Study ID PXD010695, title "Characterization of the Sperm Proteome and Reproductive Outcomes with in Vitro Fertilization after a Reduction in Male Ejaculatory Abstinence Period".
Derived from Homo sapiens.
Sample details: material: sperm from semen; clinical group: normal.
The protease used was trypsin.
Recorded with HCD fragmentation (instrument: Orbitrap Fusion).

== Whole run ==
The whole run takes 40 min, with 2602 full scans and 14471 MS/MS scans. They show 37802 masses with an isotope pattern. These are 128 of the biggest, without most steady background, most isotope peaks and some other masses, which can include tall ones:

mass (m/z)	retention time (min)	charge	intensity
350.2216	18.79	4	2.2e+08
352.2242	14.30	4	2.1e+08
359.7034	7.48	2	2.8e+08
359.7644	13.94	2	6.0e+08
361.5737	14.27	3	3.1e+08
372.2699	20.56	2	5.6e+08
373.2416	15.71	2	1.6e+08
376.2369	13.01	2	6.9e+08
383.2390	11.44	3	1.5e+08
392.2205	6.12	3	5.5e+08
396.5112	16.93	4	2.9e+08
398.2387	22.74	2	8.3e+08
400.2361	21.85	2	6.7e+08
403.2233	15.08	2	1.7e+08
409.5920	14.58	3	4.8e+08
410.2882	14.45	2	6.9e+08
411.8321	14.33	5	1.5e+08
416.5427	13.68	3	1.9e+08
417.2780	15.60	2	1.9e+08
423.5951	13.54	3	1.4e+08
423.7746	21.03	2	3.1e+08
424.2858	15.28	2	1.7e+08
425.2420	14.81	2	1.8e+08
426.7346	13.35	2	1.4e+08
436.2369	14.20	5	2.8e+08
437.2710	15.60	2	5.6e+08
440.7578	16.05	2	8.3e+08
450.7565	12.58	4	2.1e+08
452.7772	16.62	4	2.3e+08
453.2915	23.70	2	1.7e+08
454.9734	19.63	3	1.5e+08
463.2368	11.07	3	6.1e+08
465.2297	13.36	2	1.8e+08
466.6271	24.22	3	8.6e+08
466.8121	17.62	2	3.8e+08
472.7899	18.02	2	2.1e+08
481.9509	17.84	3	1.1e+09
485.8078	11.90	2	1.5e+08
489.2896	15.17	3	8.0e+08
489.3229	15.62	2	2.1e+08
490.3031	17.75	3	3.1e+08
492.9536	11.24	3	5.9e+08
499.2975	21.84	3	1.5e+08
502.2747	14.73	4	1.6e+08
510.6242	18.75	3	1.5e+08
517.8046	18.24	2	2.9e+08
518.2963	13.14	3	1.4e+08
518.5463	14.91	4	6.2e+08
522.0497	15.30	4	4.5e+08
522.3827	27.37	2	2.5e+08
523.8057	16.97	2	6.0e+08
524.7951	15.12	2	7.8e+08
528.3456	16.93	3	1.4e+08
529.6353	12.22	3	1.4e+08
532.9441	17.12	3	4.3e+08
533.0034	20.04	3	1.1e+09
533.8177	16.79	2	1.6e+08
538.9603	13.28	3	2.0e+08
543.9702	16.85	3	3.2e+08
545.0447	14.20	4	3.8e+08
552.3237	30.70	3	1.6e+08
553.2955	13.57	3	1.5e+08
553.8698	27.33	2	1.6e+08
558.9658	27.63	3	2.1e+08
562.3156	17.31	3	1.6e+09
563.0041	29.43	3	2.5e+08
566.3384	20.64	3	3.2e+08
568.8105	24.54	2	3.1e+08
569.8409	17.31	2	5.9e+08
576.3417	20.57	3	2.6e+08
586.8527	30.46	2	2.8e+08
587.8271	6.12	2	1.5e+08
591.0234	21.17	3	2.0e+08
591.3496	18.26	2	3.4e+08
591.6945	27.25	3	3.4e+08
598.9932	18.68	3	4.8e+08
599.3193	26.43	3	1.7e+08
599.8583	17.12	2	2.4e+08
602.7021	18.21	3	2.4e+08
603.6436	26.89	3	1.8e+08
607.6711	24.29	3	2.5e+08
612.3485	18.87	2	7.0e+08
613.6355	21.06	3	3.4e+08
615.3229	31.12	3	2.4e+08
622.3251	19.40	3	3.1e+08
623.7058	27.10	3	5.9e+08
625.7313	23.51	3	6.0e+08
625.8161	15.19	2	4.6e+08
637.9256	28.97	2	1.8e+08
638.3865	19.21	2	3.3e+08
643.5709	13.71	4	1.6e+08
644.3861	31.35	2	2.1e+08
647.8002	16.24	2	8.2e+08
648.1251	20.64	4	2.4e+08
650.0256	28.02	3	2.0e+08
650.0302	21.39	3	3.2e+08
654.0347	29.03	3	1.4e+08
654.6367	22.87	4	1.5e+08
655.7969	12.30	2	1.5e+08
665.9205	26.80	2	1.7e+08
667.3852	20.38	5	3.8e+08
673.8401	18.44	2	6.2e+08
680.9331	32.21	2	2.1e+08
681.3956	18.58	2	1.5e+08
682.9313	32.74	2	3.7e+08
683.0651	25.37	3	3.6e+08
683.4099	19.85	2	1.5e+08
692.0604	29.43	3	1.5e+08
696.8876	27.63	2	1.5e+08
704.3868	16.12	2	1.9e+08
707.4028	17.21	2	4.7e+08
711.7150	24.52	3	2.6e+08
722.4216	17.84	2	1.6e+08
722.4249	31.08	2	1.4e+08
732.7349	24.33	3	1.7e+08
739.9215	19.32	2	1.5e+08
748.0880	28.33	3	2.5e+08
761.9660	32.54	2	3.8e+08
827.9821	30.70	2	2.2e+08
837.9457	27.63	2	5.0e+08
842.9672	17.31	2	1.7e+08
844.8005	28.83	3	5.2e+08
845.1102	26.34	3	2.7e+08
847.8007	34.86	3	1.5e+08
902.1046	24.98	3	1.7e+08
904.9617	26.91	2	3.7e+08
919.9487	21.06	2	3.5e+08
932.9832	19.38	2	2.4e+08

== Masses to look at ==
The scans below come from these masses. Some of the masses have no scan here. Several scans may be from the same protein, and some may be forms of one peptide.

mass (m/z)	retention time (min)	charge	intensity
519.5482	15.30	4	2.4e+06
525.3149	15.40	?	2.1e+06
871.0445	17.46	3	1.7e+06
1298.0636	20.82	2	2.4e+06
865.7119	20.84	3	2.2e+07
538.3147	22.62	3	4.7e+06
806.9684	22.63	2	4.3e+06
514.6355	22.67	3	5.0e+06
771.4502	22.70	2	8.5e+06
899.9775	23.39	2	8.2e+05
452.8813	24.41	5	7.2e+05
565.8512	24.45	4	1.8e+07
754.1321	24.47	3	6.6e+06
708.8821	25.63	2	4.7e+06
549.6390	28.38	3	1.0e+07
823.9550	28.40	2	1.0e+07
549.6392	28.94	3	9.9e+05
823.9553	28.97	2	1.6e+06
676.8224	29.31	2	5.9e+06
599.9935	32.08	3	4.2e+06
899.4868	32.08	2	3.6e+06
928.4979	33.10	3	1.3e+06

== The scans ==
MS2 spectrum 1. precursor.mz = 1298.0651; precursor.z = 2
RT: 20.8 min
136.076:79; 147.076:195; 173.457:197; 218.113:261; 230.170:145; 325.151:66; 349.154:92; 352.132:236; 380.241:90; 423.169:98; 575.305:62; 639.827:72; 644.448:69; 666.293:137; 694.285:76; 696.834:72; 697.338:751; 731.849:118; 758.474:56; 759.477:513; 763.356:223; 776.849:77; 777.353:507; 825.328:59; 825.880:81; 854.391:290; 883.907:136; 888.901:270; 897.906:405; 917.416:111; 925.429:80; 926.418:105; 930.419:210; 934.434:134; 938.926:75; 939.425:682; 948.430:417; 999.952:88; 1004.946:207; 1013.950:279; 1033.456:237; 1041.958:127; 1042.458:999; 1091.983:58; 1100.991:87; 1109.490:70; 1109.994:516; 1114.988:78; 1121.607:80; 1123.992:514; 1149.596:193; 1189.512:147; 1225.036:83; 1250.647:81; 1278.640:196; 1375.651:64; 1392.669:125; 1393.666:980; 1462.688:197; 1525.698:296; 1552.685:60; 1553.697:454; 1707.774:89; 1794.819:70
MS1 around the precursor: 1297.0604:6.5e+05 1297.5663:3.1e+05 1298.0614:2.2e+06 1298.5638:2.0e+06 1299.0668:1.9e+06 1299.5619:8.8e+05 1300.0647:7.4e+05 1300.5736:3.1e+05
Top hit: [TMT6plex]-GK[TMT6plex]DTC[Carbamidomethyl]EEDC[Carbamidomethyl]PGSTMGYMAQ (firm, 99%)
Ion assignments:
1042.458,b15++
1393.666,b8
939.425,b13-H2O++
1123.992,b16++
759.477,b3
777.353,b9++
1553.697,b9
948.430,b13++
897.906,b12++
1525.698,a9
854.391,b11++
1013.950,b14++
888.901,b12-H2O++
218.113,y2
1033.456,b15-H2O++
352.132,MGY internal
1004.946,b14-H2O++
1278.640,b7
147.076,y1
1149.596,b6
1189.512,b17++
230.170,intact tag
423.169,GYMA internal
349.154,y3
1707.774,b11
1225.036,b18++
825.880,b10++
1250.647,a7
1121.607,a6
136.076,Imm-Y
1114.988,b16-H2O++
1794.819,b12
644.448,b2
1375.651,b8-H2O

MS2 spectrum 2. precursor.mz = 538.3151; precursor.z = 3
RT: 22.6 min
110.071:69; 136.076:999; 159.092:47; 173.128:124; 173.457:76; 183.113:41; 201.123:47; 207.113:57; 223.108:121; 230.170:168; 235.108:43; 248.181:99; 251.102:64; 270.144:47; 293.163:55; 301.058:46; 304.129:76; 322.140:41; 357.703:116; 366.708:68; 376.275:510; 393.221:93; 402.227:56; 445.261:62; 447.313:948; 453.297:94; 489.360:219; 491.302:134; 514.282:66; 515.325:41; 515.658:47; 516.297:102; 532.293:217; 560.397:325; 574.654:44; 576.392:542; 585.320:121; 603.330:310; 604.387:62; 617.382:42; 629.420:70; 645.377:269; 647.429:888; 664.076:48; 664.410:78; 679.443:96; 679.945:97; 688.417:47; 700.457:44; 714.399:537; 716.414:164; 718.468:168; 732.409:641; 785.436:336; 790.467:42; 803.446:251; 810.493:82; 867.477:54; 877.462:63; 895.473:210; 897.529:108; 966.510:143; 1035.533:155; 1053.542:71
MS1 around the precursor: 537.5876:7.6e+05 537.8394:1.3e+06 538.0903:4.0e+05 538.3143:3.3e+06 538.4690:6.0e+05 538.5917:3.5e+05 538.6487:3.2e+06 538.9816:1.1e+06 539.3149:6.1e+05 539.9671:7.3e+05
Top hit: [TMT6plex]-SQSLSYASLK[TMT6plex]A (firm, 99%)
Ion assignments:
136.076,Imm-Y
447.313,y2
647.429,y4
732.409,b5
714.399,b5-H2O
560.397,y3
645.377,b4
532.293,b3
895.473,b6
718.468,y5
230.170,intact tag
1035.533,b8-H2O
966.510,b7
173.128,SL-CO internal
223.108,SY-CO internal
304.129,SYA-H2O internal
1053.542,b8
629.420,y4-H2O
514.282,b3-H2O
251.102,SY internal
877.462,b6-H2O
445.261,b2
207.113,YA-CO internal
867.477,a6
201.123,SL internal
700.457,y5-H2O
235.108,YA internal
617.382,a4
183.113,SL-H2O internal
322.140,SYA internal

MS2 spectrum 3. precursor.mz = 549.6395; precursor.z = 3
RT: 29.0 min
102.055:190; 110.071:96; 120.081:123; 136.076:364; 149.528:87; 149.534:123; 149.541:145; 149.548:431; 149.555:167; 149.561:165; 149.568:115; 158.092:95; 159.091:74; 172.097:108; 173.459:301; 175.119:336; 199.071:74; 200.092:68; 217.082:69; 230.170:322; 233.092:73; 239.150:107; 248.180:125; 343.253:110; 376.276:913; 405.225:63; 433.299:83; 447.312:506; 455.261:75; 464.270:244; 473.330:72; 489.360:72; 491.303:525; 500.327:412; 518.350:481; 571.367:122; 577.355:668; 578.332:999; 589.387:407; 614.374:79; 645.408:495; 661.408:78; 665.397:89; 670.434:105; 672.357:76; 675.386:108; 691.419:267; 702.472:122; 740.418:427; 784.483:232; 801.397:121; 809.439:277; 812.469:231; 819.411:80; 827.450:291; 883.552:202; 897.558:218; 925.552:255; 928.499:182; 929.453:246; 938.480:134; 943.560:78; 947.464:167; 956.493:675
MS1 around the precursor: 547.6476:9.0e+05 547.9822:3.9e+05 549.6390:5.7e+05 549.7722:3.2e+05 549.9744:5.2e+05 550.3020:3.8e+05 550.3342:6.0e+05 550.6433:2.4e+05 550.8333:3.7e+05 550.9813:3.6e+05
Top hit: [TMT6plex]-SFLYSELSN[Deamidated]K[TMT6plex] (firm, 99%)
Ion assignments:
578.332,y3
376.276,y1
956.493,b6
577.355,b3
491.303,y2
740.418,b4
136.076,Imm-Y
230.170,intact tag
827.450,b5
809.439,b5-H2O
691.419,y4
464.270,b2
102.055,Imm-E
928.499,a6
938.480,b6-H2O
120.081,Imm-F
199.071,SE-H2O internal
217.082,SE internal

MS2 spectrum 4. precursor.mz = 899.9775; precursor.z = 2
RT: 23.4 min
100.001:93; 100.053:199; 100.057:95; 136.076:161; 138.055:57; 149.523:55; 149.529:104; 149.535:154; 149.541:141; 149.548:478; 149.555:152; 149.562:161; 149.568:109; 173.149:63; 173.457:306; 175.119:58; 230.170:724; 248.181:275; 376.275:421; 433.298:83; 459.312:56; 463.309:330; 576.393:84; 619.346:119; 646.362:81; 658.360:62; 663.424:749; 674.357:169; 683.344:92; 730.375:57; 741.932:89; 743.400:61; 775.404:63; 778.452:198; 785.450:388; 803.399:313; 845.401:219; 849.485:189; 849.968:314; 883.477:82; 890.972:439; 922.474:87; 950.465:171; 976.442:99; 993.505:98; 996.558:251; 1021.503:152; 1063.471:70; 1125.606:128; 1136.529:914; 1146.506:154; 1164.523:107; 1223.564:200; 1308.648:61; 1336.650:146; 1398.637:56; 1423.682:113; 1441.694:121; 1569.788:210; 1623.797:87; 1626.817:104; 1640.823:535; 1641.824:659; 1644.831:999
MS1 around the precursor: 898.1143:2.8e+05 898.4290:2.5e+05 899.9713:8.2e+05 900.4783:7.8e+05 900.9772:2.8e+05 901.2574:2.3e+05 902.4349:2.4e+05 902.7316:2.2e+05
Top hit: [TMT6plex]-ESK[Succinyl]EFADSISK[TMT6plex] (good, 90%)
Ion assignments:
1136.529,b7
663.424,y4
230.170,intact tag
890.972,p-H2O++
376.275,y1
463.309,y2
803.399,b4
996.558,y7
1223.564,b8
778.452,y5
849.485,y6
950.465,b5
674.357,b3
1021.503,b6
1336.650,b9
1125.606,y8
1423.682,b10
993.505,a6
922.474,a5
576.393,y3
646.362,a3
775.404,a4
1308.648,a9

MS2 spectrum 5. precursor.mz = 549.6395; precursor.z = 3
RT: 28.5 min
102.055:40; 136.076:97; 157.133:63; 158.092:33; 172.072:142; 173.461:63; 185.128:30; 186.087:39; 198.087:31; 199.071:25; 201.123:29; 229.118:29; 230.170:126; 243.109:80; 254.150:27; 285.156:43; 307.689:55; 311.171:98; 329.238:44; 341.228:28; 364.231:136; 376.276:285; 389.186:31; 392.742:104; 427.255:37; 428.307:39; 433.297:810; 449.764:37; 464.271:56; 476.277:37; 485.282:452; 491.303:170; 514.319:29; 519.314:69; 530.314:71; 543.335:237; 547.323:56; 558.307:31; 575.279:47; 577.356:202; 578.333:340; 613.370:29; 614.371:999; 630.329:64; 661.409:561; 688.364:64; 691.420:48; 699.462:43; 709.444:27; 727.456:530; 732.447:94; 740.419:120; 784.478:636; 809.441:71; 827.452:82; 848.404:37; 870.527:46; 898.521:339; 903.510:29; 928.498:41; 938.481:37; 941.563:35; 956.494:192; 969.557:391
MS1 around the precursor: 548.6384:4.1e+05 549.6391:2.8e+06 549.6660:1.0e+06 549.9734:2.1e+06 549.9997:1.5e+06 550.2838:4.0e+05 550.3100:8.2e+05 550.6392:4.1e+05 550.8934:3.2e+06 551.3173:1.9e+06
The same precursor as scan 3. Recurring here: that scan's b3, b4, b5, b6, y1, y2, y3 and y4.
Top hit: [TMT6plex]-SFLYSELSN[Deamidated]K[TMT6plex] (firm, 99%)
Ion assignments:
578.333,y3
376.276,y1
577.356,b3
956.494,b6
491.303,y2
230.170,intact tag
740.419,b4
136.076,Imm-Y
827.452,b5
809.441,b5-H2O
464.271,b2
691.420,y4
928.498,a6
102.055,Imm-E
938.481,b6-H2O

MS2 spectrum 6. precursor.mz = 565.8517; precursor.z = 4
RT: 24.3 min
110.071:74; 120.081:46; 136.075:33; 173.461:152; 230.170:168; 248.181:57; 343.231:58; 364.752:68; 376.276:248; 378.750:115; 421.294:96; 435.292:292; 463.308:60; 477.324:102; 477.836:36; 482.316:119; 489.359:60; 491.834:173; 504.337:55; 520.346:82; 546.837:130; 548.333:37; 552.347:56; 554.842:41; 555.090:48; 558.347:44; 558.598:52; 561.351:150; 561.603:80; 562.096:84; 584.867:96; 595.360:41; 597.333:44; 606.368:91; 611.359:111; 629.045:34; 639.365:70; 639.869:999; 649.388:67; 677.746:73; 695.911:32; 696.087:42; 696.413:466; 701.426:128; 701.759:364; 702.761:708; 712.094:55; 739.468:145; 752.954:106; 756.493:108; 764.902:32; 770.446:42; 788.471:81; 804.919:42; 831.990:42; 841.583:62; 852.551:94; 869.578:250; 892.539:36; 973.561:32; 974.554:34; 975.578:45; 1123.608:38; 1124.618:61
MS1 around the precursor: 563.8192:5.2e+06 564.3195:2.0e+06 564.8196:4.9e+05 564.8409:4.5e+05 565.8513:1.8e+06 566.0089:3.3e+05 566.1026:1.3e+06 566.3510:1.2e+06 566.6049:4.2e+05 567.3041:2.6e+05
Top hit: [TMT6plex]-RLVSALIGEEK[TMT6plex]ETK[TMT6plex] (firm, 99%)
Ion assignments:
639.869,y7++
696.413,y8++
435.292,b6++
869.578,b6
376.276,y1
491.834,b7++
230.170,intact tag
561.351,p-H2O++++
739.468,b5-NH3
546.837,y5++
482.316,y4++
378.750,b5++
611.359,y6++
756.493,b5
752.954,y9++
477.324,y2
584.867,b9++
852.551,b6-NH3
606.368,y3
520.346,b8++
788.471,y10++
561.603,p-H2O++++ isotope
649.388,b10++
841.583,a6
343.231,b4++
552.347,b11+++
831.990,y11++
595.360,b12+++
892.539,b12++
629.045,b13+++

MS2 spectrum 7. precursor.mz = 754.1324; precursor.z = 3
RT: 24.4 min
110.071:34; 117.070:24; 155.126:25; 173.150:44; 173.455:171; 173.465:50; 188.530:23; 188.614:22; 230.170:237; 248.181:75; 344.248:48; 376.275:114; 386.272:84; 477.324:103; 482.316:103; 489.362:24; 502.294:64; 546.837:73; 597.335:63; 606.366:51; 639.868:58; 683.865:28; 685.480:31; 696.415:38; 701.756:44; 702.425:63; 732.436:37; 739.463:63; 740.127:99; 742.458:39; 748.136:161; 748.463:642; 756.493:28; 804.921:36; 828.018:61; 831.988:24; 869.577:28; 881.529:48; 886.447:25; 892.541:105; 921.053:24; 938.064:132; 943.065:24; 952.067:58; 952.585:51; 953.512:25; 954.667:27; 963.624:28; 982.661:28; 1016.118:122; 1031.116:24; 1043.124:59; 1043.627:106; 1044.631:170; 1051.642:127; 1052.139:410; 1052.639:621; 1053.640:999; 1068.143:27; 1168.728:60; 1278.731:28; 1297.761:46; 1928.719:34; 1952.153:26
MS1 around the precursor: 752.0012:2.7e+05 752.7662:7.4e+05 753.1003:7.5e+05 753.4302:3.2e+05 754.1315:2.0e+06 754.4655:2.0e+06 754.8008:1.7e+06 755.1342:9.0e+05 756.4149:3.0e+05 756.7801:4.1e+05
Same neutral mass as scan 6, in a different charge state and at about the same time. The peaks in common include that scan's y1, y2, y3, y4++, y5++, y7++, y8++ and y11++.
Top hit: [TMT6plex]-RLVSALIGEEK[TMT6plex]ETK[TMT6plex] (firm, 99%)
Ion assignments:
748.463,p-NH3+++
230.170,intact tag
748.136,p-H2O+++
938.064,y13++
376.275,y1
892.541,b12++
482.316,y4++
477.324,y2
386.272,b1
546.837,y5++
739.463,b5-NH3
828.018,b11++
1168.728,b9
639.868,y7++
606.366,y3
881.529,y12++
1297.761,b10
696.415,y8++
963.624,y4
982.661,b7
1278.731,y7
756.493,b5
869.577,b6
954.667,a7
943.065,b13++
831.988,y11++

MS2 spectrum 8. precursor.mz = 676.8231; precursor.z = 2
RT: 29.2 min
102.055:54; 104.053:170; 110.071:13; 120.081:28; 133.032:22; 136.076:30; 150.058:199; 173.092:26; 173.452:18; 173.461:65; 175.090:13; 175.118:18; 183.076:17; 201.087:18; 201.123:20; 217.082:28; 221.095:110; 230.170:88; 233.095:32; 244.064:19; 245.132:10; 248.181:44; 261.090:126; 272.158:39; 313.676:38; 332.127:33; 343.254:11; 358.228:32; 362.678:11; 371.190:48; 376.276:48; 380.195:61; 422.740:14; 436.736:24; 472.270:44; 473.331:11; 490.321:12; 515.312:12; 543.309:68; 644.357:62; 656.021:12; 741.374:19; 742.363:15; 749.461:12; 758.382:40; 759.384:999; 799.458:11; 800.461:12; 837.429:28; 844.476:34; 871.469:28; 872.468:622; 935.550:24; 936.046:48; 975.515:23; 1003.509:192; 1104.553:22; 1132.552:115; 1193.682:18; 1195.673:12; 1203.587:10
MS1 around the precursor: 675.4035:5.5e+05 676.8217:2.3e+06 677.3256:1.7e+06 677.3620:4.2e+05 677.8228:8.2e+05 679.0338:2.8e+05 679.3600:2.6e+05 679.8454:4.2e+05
Top hit: [TMT6plex]-QNATDIMEAM (firm, 99%)
Ion assignments:
759.384,b5
872.468,b6
150.058,y1
1003.509,b7
104.053,Imm-M
261.090,ME internal
1132.552,b8
221.095,y2
230.170,intact tag
543.309,b3
644.357,b4
102.055,Imm-E
472.270,b2
844.476,a6
332.127,y3-H2O
233.095,ME-CO internal
358.228,b1
217.082,TD internal
173.092,AT internal
975.515,a7
1104.553,a8
741.374,b5-H2O
201.087,EA internal
183.076,EA-H2O internal
742.363,b5-NH3
515.312,a3
1203.587,b9
245.132,IM internal

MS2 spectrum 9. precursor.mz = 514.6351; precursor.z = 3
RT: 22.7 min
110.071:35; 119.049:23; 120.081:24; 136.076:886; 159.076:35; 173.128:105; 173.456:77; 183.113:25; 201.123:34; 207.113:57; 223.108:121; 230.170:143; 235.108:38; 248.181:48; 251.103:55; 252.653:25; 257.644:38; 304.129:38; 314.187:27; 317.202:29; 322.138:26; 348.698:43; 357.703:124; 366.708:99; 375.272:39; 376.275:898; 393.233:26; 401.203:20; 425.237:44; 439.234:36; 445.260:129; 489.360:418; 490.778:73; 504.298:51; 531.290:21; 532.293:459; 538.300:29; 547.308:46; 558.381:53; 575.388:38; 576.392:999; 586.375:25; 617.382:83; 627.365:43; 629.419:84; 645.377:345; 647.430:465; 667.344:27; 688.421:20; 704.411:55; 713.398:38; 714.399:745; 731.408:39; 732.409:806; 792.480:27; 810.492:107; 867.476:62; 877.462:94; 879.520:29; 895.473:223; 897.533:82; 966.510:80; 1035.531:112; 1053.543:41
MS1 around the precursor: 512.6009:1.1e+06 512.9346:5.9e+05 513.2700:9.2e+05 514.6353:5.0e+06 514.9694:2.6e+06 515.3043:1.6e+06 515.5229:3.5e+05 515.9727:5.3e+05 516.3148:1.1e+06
Compared with scan 2, the neutral mass is about 71.04 Da lighter. Shared peaks include scan 2's b2, b3, b4, b5, b6, b7 and b8. Shifted by that mass: that scan's y2 to 376.275 (y1 here), y3 to 489.360 (y2 here), y4 to 576.392 (y3 here), y5 to 647.430 (y4 here).
Top hit: [TMT6plex]-SQSLSYASLK[TMT6plex] (firm, 99%)
Ion assignments:
576.392,y3
376.275,y1
136.076,Imm-Y
732.409,b5
714.399,b5-H2O
647.430,y4
532.293,b3
489.360,y2
645.377,b4
895.473,b6
230.170,intact tag
445.260,b2
223.108,SY-CO internal
1035.531,b8-H2O
810.492,y5
173.128,SL-CO internal
877.462,b6-H2O
629.419,y4-H2O
617.382,a4
897.533,y6
966.510,b7
867.476,a6
207.113,YA-CO internal
251.103,SY internal
704.411,a5
558.381,y3-H2O
504.298,a3
627.365,b4-H2O
1053.543,b8
304.129,SYA-H2O internal
235.108,YA internal
159.076,AS internal
201.123,SL internal
879.520,y6-H2O
317.202,b1
792.480,y5-H2O
322.138,SYA internal
183.113,SL-H2O internal

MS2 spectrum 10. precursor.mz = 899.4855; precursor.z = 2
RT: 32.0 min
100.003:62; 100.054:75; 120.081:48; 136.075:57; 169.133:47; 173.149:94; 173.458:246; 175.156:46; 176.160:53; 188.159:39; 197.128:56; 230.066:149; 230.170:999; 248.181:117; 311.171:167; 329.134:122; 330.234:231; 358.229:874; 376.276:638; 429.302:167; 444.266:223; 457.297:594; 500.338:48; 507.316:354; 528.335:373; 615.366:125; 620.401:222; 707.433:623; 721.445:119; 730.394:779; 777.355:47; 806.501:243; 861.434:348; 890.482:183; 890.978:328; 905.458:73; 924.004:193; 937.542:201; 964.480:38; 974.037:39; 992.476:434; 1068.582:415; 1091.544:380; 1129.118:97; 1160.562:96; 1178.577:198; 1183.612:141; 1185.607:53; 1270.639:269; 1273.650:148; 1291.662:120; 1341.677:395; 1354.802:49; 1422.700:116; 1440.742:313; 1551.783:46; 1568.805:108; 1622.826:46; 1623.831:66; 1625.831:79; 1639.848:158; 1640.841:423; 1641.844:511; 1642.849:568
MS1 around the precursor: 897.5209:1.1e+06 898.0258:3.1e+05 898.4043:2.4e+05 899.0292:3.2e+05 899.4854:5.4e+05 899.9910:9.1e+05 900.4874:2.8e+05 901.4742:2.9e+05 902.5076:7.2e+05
Top hit: [TMT6plex]-QVASDMMVSLMK[TMT6plex] (firm, 99%)
Ion assignments:
230.170,intact tag
358.229,b1
730.394,b5
376.276,y1
707.433,y4
457.297,b2
992.476,b7
1068.582,y7
1341.677,y10
1091.544,b8
528.335,b3
507.316,y2
861.434,b6
890.978,p-NH3++
1440.742,y11
1270.639,y9
806.501,y5
330.234,a1
620.401,y3
937.542,y6
1178.577,b9
890.482,p-H2O++
429.302,a2
1273.650,b10-H2O
1183.612,y8
615.366,b4
1291.662,b10
1422.700,b11
1160.562,b9-H2O
500.338,a3
964.480,a7

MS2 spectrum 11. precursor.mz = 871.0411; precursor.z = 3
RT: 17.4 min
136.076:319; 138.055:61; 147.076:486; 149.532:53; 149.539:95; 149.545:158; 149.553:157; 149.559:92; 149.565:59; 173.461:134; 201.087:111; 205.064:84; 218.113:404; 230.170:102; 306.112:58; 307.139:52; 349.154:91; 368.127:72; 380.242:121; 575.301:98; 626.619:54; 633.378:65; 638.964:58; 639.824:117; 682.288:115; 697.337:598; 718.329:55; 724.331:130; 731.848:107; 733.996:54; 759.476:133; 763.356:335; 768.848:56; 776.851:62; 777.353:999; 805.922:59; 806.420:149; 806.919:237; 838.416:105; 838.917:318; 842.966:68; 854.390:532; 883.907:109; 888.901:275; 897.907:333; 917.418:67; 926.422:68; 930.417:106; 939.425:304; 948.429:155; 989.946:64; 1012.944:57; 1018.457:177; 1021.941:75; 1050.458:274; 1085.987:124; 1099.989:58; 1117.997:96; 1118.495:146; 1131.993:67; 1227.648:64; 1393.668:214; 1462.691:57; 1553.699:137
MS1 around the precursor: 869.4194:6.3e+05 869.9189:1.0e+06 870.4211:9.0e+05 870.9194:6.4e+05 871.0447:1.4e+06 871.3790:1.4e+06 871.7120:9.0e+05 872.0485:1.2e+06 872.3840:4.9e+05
Compared with scan 1, this peptide measures about 15.99 Da heavier. Shared peaks include scan 1's b9, b9++, b11++, b12++, b13++, y1, y2 and y3. Shifted by that mass, divided by the ion's charge: scan 1's b14++ to 1021.941, b15++ to 1050.458, b16++ to 1131.993.
Top hit: [TMT6plex]-GK[TMT6plex]DTC[Carbamidomethyl]EEDC[Carbamidomethyl]PGSTM[Oxidation]GYMAQ (firm, 99%)
Ion assignments:
777.353,b9++
697.337,b8++
854.390,b11++
147.076,y1
218.113,y2
897.907,b12++
136.076,Imm-Y
939.425,b13-H2O++
888.901,b12-H2O++
1050.458,b15++
1393.668,b8
948.429,b13++
1553.699,b9
759.476,b3
380.242,b3++
639.824,b7++
201.087,y2-NH3
230.170,intact tag
575.301,b6++
349.154,y3
205.064,M[Oxidation]G internal
1021.941,b14++
368.127,M[Oxidation]GY internal
1131.993,b16++
306.112,TM[Oxidation]G internal
1012.944,b14-H2O++

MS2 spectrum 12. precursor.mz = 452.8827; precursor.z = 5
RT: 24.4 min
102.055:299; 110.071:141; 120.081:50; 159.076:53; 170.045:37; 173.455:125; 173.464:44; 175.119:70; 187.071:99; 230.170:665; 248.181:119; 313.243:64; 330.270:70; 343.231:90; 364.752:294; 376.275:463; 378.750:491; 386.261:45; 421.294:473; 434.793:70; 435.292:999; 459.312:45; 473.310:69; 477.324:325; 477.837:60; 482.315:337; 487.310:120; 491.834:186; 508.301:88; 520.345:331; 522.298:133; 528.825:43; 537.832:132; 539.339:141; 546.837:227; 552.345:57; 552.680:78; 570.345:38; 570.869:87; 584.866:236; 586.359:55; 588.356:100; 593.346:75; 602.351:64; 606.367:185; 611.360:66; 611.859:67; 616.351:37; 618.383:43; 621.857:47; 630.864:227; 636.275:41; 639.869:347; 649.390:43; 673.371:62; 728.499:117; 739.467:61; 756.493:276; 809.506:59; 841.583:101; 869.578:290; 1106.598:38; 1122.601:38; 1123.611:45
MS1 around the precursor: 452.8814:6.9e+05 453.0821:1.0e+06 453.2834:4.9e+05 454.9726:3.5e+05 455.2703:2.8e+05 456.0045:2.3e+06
The same neutral mass as scan 6, at another charge and at about the same time. Shared peaks include that scan's b11+++, y1, y2, y3, y4++, y5++, y6++ and y7++.
Top hit: [TMT6plex]-RLVSALIGEEK[TMT6plex]ETK[TMT6plex] (firm, 99%)
Ion assignments:
435.292,b6++
230.170,intact tag
378.750,b5++
376.275,y1
639.869,y7++
482.315,y4++
520.345,b8++
477.324,y2
102.055,Imm-E
869.578,b6
756.493,b5
584.866,b9++
546.837,y5++
630.864,y7-H2O++
491.834,b7++
606.367,y3
537.832,y5-H2O++
487.310,EK[TMT6plex] internal
728.499,a5
841.583,a6
588.356,y3-H2O
187.071,GE internal
343.231,b4++
552.680,b11+++ isotope
473.310,y4-H2O++
611.859,y6++ isotope
611.360,y6++
602.351,y6-H2O++
673.371,GEEK[TMT6plex] internal
739.467,b5-NH3
552.345,b11+++
159.076,SA internal
459.312,y2-H2O
649.390,b10++
616.351,EEK[TMT6plex] internal

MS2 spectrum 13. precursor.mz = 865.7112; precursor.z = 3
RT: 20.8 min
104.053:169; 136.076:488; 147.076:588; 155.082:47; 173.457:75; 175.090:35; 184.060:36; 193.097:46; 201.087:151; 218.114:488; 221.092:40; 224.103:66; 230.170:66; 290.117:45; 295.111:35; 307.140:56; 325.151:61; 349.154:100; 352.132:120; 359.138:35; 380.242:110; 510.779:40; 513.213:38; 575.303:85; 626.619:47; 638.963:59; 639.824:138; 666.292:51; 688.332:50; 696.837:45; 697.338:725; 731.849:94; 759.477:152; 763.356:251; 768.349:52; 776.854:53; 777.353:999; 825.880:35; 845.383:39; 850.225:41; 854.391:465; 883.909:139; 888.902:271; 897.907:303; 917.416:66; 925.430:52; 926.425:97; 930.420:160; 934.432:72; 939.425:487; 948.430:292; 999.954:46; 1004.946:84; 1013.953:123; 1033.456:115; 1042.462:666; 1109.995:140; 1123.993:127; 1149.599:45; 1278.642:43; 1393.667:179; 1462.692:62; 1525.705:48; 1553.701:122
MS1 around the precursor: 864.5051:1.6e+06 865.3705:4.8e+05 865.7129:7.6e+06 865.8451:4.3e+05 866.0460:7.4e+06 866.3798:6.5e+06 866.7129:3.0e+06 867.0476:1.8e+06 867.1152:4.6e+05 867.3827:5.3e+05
The same neutral mass as scan 1, at another charge and at about the same time. Recurring here: scan 1's b12++, b13++, b14++, b15++, b16++, y1, y2 and y3.
Top hit: [TMT6plex]-GK[TMT6plex]DTC[Carbamidomethyl]EEDC[Carbamidomethyl]PGSTMGYMAQ (firm, 99%)
Ion assignments:
777.353,b9++
697.338,b8++
1042.462,b15++
147.076,y1
136.076,Imm-Y
218.114,y2
939.425,b13-H2O++
854.391,b11++
897.907,b12++
948.430,b13++
888.902,b12-H2O++
1393.667,b8
104.053,Imm-M
759.477,b3
201.087,y2-NH3
639.824,b7++
1123.993,b16++
1013.953,b14++
1553.701,b9
352.132,MGY internal
1033.456,b15-H2O++
380.242,b3++
349.154,y3
575.303,b6++
1004.946,b14-H2O++
230.170,intact tag
768.349,b9-H2O++
688.332,b8-H2O++
1525.705,a9
155.082,PG internal
193.097,GY-CO internal
1149.599,b6
290.117,TMG internal
1278.642,b7
221.092,GY internal
510.779,b5++
845.383,b11-H2O++
825.880,b10++
295.111,YM internal

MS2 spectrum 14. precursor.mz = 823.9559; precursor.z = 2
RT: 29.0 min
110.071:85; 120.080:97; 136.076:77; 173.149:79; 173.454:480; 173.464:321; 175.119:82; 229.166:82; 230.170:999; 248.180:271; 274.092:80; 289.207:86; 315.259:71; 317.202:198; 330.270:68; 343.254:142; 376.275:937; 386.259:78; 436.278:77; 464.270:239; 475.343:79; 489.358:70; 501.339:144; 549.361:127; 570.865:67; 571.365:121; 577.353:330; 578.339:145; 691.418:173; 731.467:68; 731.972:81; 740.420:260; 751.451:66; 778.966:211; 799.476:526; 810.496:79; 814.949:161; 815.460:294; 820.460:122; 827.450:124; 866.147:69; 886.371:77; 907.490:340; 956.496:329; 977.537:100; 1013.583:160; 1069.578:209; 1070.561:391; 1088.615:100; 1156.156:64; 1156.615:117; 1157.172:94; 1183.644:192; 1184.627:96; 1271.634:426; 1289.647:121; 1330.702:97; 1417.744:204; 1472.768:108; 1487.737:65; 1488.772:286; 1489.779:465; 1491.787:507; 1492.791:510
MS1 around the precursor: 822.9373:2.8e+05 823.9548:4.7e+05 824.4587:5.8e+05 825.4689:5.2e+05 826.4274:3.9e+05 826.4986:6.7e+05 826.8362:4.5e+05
The same neutral mass as scan 3, in a different charge state and at about the same time. Shared peaks include scan 3's b2, b3, b4, b5, b6, y1, y3 and y4.
Top hit: [TMT6plex]-SFLYSELSN[Deamidated]K[TMT6plex] (firm, 99%)
Ion assignments:
230.170,intact tag
376.275,y1
1271.634,b9
1070.561,y7
907.490,y6
577.353,b3
956.496,b6
740.420,b4
464.270,b2
1069.578,b7
317.202,b1
1183.644,y8
691.418,y4
814.949,p-H2O++
578.339,y3
549.361,a3
827.450,b5
820.460,y5
1156.615,b8
1330.702,y9
120.080,Imm-F
289.207,a1
436.278,a2
136.076,Imm-Y

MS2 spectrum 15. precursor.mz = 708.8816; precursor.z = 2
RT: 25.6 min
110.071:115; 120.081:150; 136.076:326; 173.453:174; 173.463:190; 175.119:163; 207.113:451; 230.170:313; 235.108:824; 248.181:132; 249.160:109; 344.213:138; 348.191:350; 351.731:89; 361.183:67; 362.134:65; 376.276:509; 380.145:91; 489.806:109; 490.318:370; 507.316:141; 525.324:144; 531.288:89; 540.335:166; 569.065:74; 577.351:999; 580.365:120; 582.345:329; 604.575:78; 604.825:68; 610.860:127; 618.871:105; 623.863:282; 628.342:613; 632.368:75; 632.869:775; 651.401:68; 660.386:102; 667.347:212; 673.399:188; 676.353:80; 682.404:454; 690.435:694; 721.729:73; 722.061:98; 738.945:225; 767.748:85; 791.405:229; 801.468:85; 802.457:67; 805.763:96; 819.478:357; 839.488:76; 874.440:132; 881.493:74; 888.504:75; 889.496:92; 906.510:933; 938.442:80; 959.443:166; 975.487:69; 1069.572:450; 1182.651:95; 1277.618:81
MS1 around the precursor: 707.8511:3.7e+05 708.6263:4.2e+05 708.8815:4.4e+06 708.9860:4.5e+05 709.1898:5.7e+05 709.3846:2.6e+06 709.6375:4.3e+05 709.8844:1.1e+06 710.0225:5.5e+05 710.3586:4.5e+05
Top hit: SFLYSELSNK[TMT6plex] (firm, 99%)
Ion assignments:
577.351,y3
906.510,y6
235.108,b2
690.435,y4
376.276,y1
207.113,a2
1069.572,y7
490.318,y2
819.478,y5
348.191,b3
136.076,Imm-Y
230.170,intact tag
120.081,Imm-F
1182.651,y8
380.145,YSE internal
801.468,y5-H2O
888.504,y6-H2O
802.457,y5-NH3
362.134,YSE-H2O internal

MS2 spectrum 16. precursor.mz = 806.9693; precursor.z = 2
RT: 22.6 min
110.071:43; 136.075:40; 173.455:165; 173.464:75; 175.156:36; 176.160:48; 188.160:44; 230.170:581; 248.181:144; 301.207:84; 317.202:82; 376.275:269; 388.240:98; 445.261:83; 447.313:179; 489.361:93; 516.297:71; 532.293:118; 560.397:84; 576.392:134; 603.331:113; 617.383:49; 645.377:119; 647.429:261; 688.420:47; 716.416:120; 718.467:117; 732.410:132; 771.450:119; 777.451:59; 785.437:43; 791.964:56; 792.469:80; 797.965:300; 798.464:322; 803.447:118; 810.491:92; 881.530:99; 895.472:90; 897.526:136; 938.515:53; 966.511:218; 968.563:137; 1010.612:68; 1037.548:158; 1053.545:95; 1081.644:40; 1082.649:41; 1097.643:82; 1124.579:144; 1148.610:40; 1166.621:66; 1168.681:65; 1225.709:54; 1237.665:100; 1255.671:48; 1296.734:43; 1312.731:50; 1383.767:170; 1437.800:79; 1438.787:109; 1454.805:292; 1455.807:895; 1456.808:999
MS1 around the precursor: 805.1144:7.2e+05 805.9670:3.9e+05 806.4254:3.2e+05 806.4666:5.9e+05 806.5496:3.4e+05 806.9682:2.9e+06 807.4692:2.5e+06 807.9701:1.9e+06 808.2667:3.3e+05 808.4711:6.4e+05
The same neutral mass as scan 2, at another charge and at about the same time. Recurring here: scan 2's b5, b6, b7, b8, y2, y3, y4 and y5.
Top hit: [TMT6plex]-SQSLSYASLK[TMT6plex]A (firm, 99%)
Ion assignments:
230.170,intact tag
798.464,p-H2O++ isotope
797.965,p-H2O++
647.429,y4
966.511,b7
447.313,y2
968.563,y7
732.410,b5
645.377,b4
532.293,b3
718.467,y5
881.530,y6
1053.545,b8
895.472,b6
560.397,y3
445.261,b2
317.202,b1
1166.621,b9
1168.681,y9
938.515,a7
617.383,a4
1296.734,y10
1082.649,y8 isotope
1148.610,b9-H2O
1081.644,y8
136.075,Imm-Y

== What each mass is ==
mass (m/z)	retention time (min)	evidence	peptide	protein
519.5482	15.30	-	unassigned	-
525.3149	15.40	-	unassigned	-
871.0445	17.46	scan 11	[TMT6plex]-GK[TMT6plex]DTC[Carbamidomethyl]EEDC[Carbamidomethyl]PGSTM[Oxidation]GYMAQ	AKAP4
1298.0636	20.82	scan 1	[TMT6plex]-GK[TMT6plex]DTC[Carbamidomethyl]EEDC[Carbamidomethyl]PGSTMGYMAQ	AKAP4
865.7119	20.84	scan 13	[TMT6plex]-GK[TMT6plex]DTC[Carbamidomethyl]EEDC[Carbamidomethyl]PGSTMGYMAQ	AKAP4
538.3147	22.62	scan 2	[TMT6plex]-SQSLSYASLK[TMT6plex]A	AKAP4
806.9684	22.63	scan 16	[TMT6plex]-SQSLSYASLK[TMT6plex]A	AKAP4
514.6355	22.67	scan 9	[TMT6plex]-SQSLSYASLK[TMT6plex]	AKAP4
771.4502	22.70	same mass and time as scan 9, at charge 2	[TMT6plex]-SQSLSYASLK[TMT6plex]	AKAP4
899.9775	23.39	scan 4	[TMT6plex]-ESK[Succinyl]EFADSISK[TMT6plex]	AKAP4
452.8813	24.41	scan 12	[TMT6plex]-RLVSALIGEEK[TMT6plex]ETK[TMT6plex]	AKAP4
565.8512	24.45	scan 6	[TMT6plex]-RLVSALIGEEK[TMT6plex]ETK[TMT6plex]	AKAP4
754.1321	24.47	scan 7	[TMT6plex]-RLVSALIGEEK[TMT6plex]ETK[TMT6plex]	AKAP4
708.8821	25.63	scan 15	SFLYSELSNK[TMT6plex]	AKAP4
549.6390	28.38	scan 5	[TMT6plex]-SFLYSELSN[Deamidated]K[TMT6plex]	AKAP4
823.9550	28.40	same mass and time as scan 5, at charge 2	[TMT6plex]-SFLYSELSN[Deamidated]K[TMT6plex]	AKAP4
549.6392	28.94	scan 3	[TMT6plex]-SFLYSELSN[Deamidated]K[TMT6plex]	AKAP4
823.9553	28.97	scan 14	[TMT6plex]-SFLYSELSN[Deamidated]K[TMT6plex]	AKAP4
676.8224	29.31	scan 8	[TMT6plex]-QNATDIMEAM	AKAP4
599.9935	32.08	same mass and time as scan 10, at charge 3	[TMT6plex]-QVASDMMVSLMK[TMT6plex]	AKAP4
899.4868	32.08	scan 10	[TMT6plex]-QVASDMMVSLMK[TMT6plex]	AKAP4
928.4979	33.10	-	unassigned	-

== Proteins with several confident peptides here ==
- Scans 1, 2, 3, 4, 5, 6, 7, 8, 9, 10, 11, 12, 13, 14, 15 and 16: 8 peptides of A-kinase anchor protein 4 (AKAP4, Q5JQC9). These scans cover residues 300-309, 321-331, 339-350, 417-426, 429-453 and 562-580 of its 854 residues.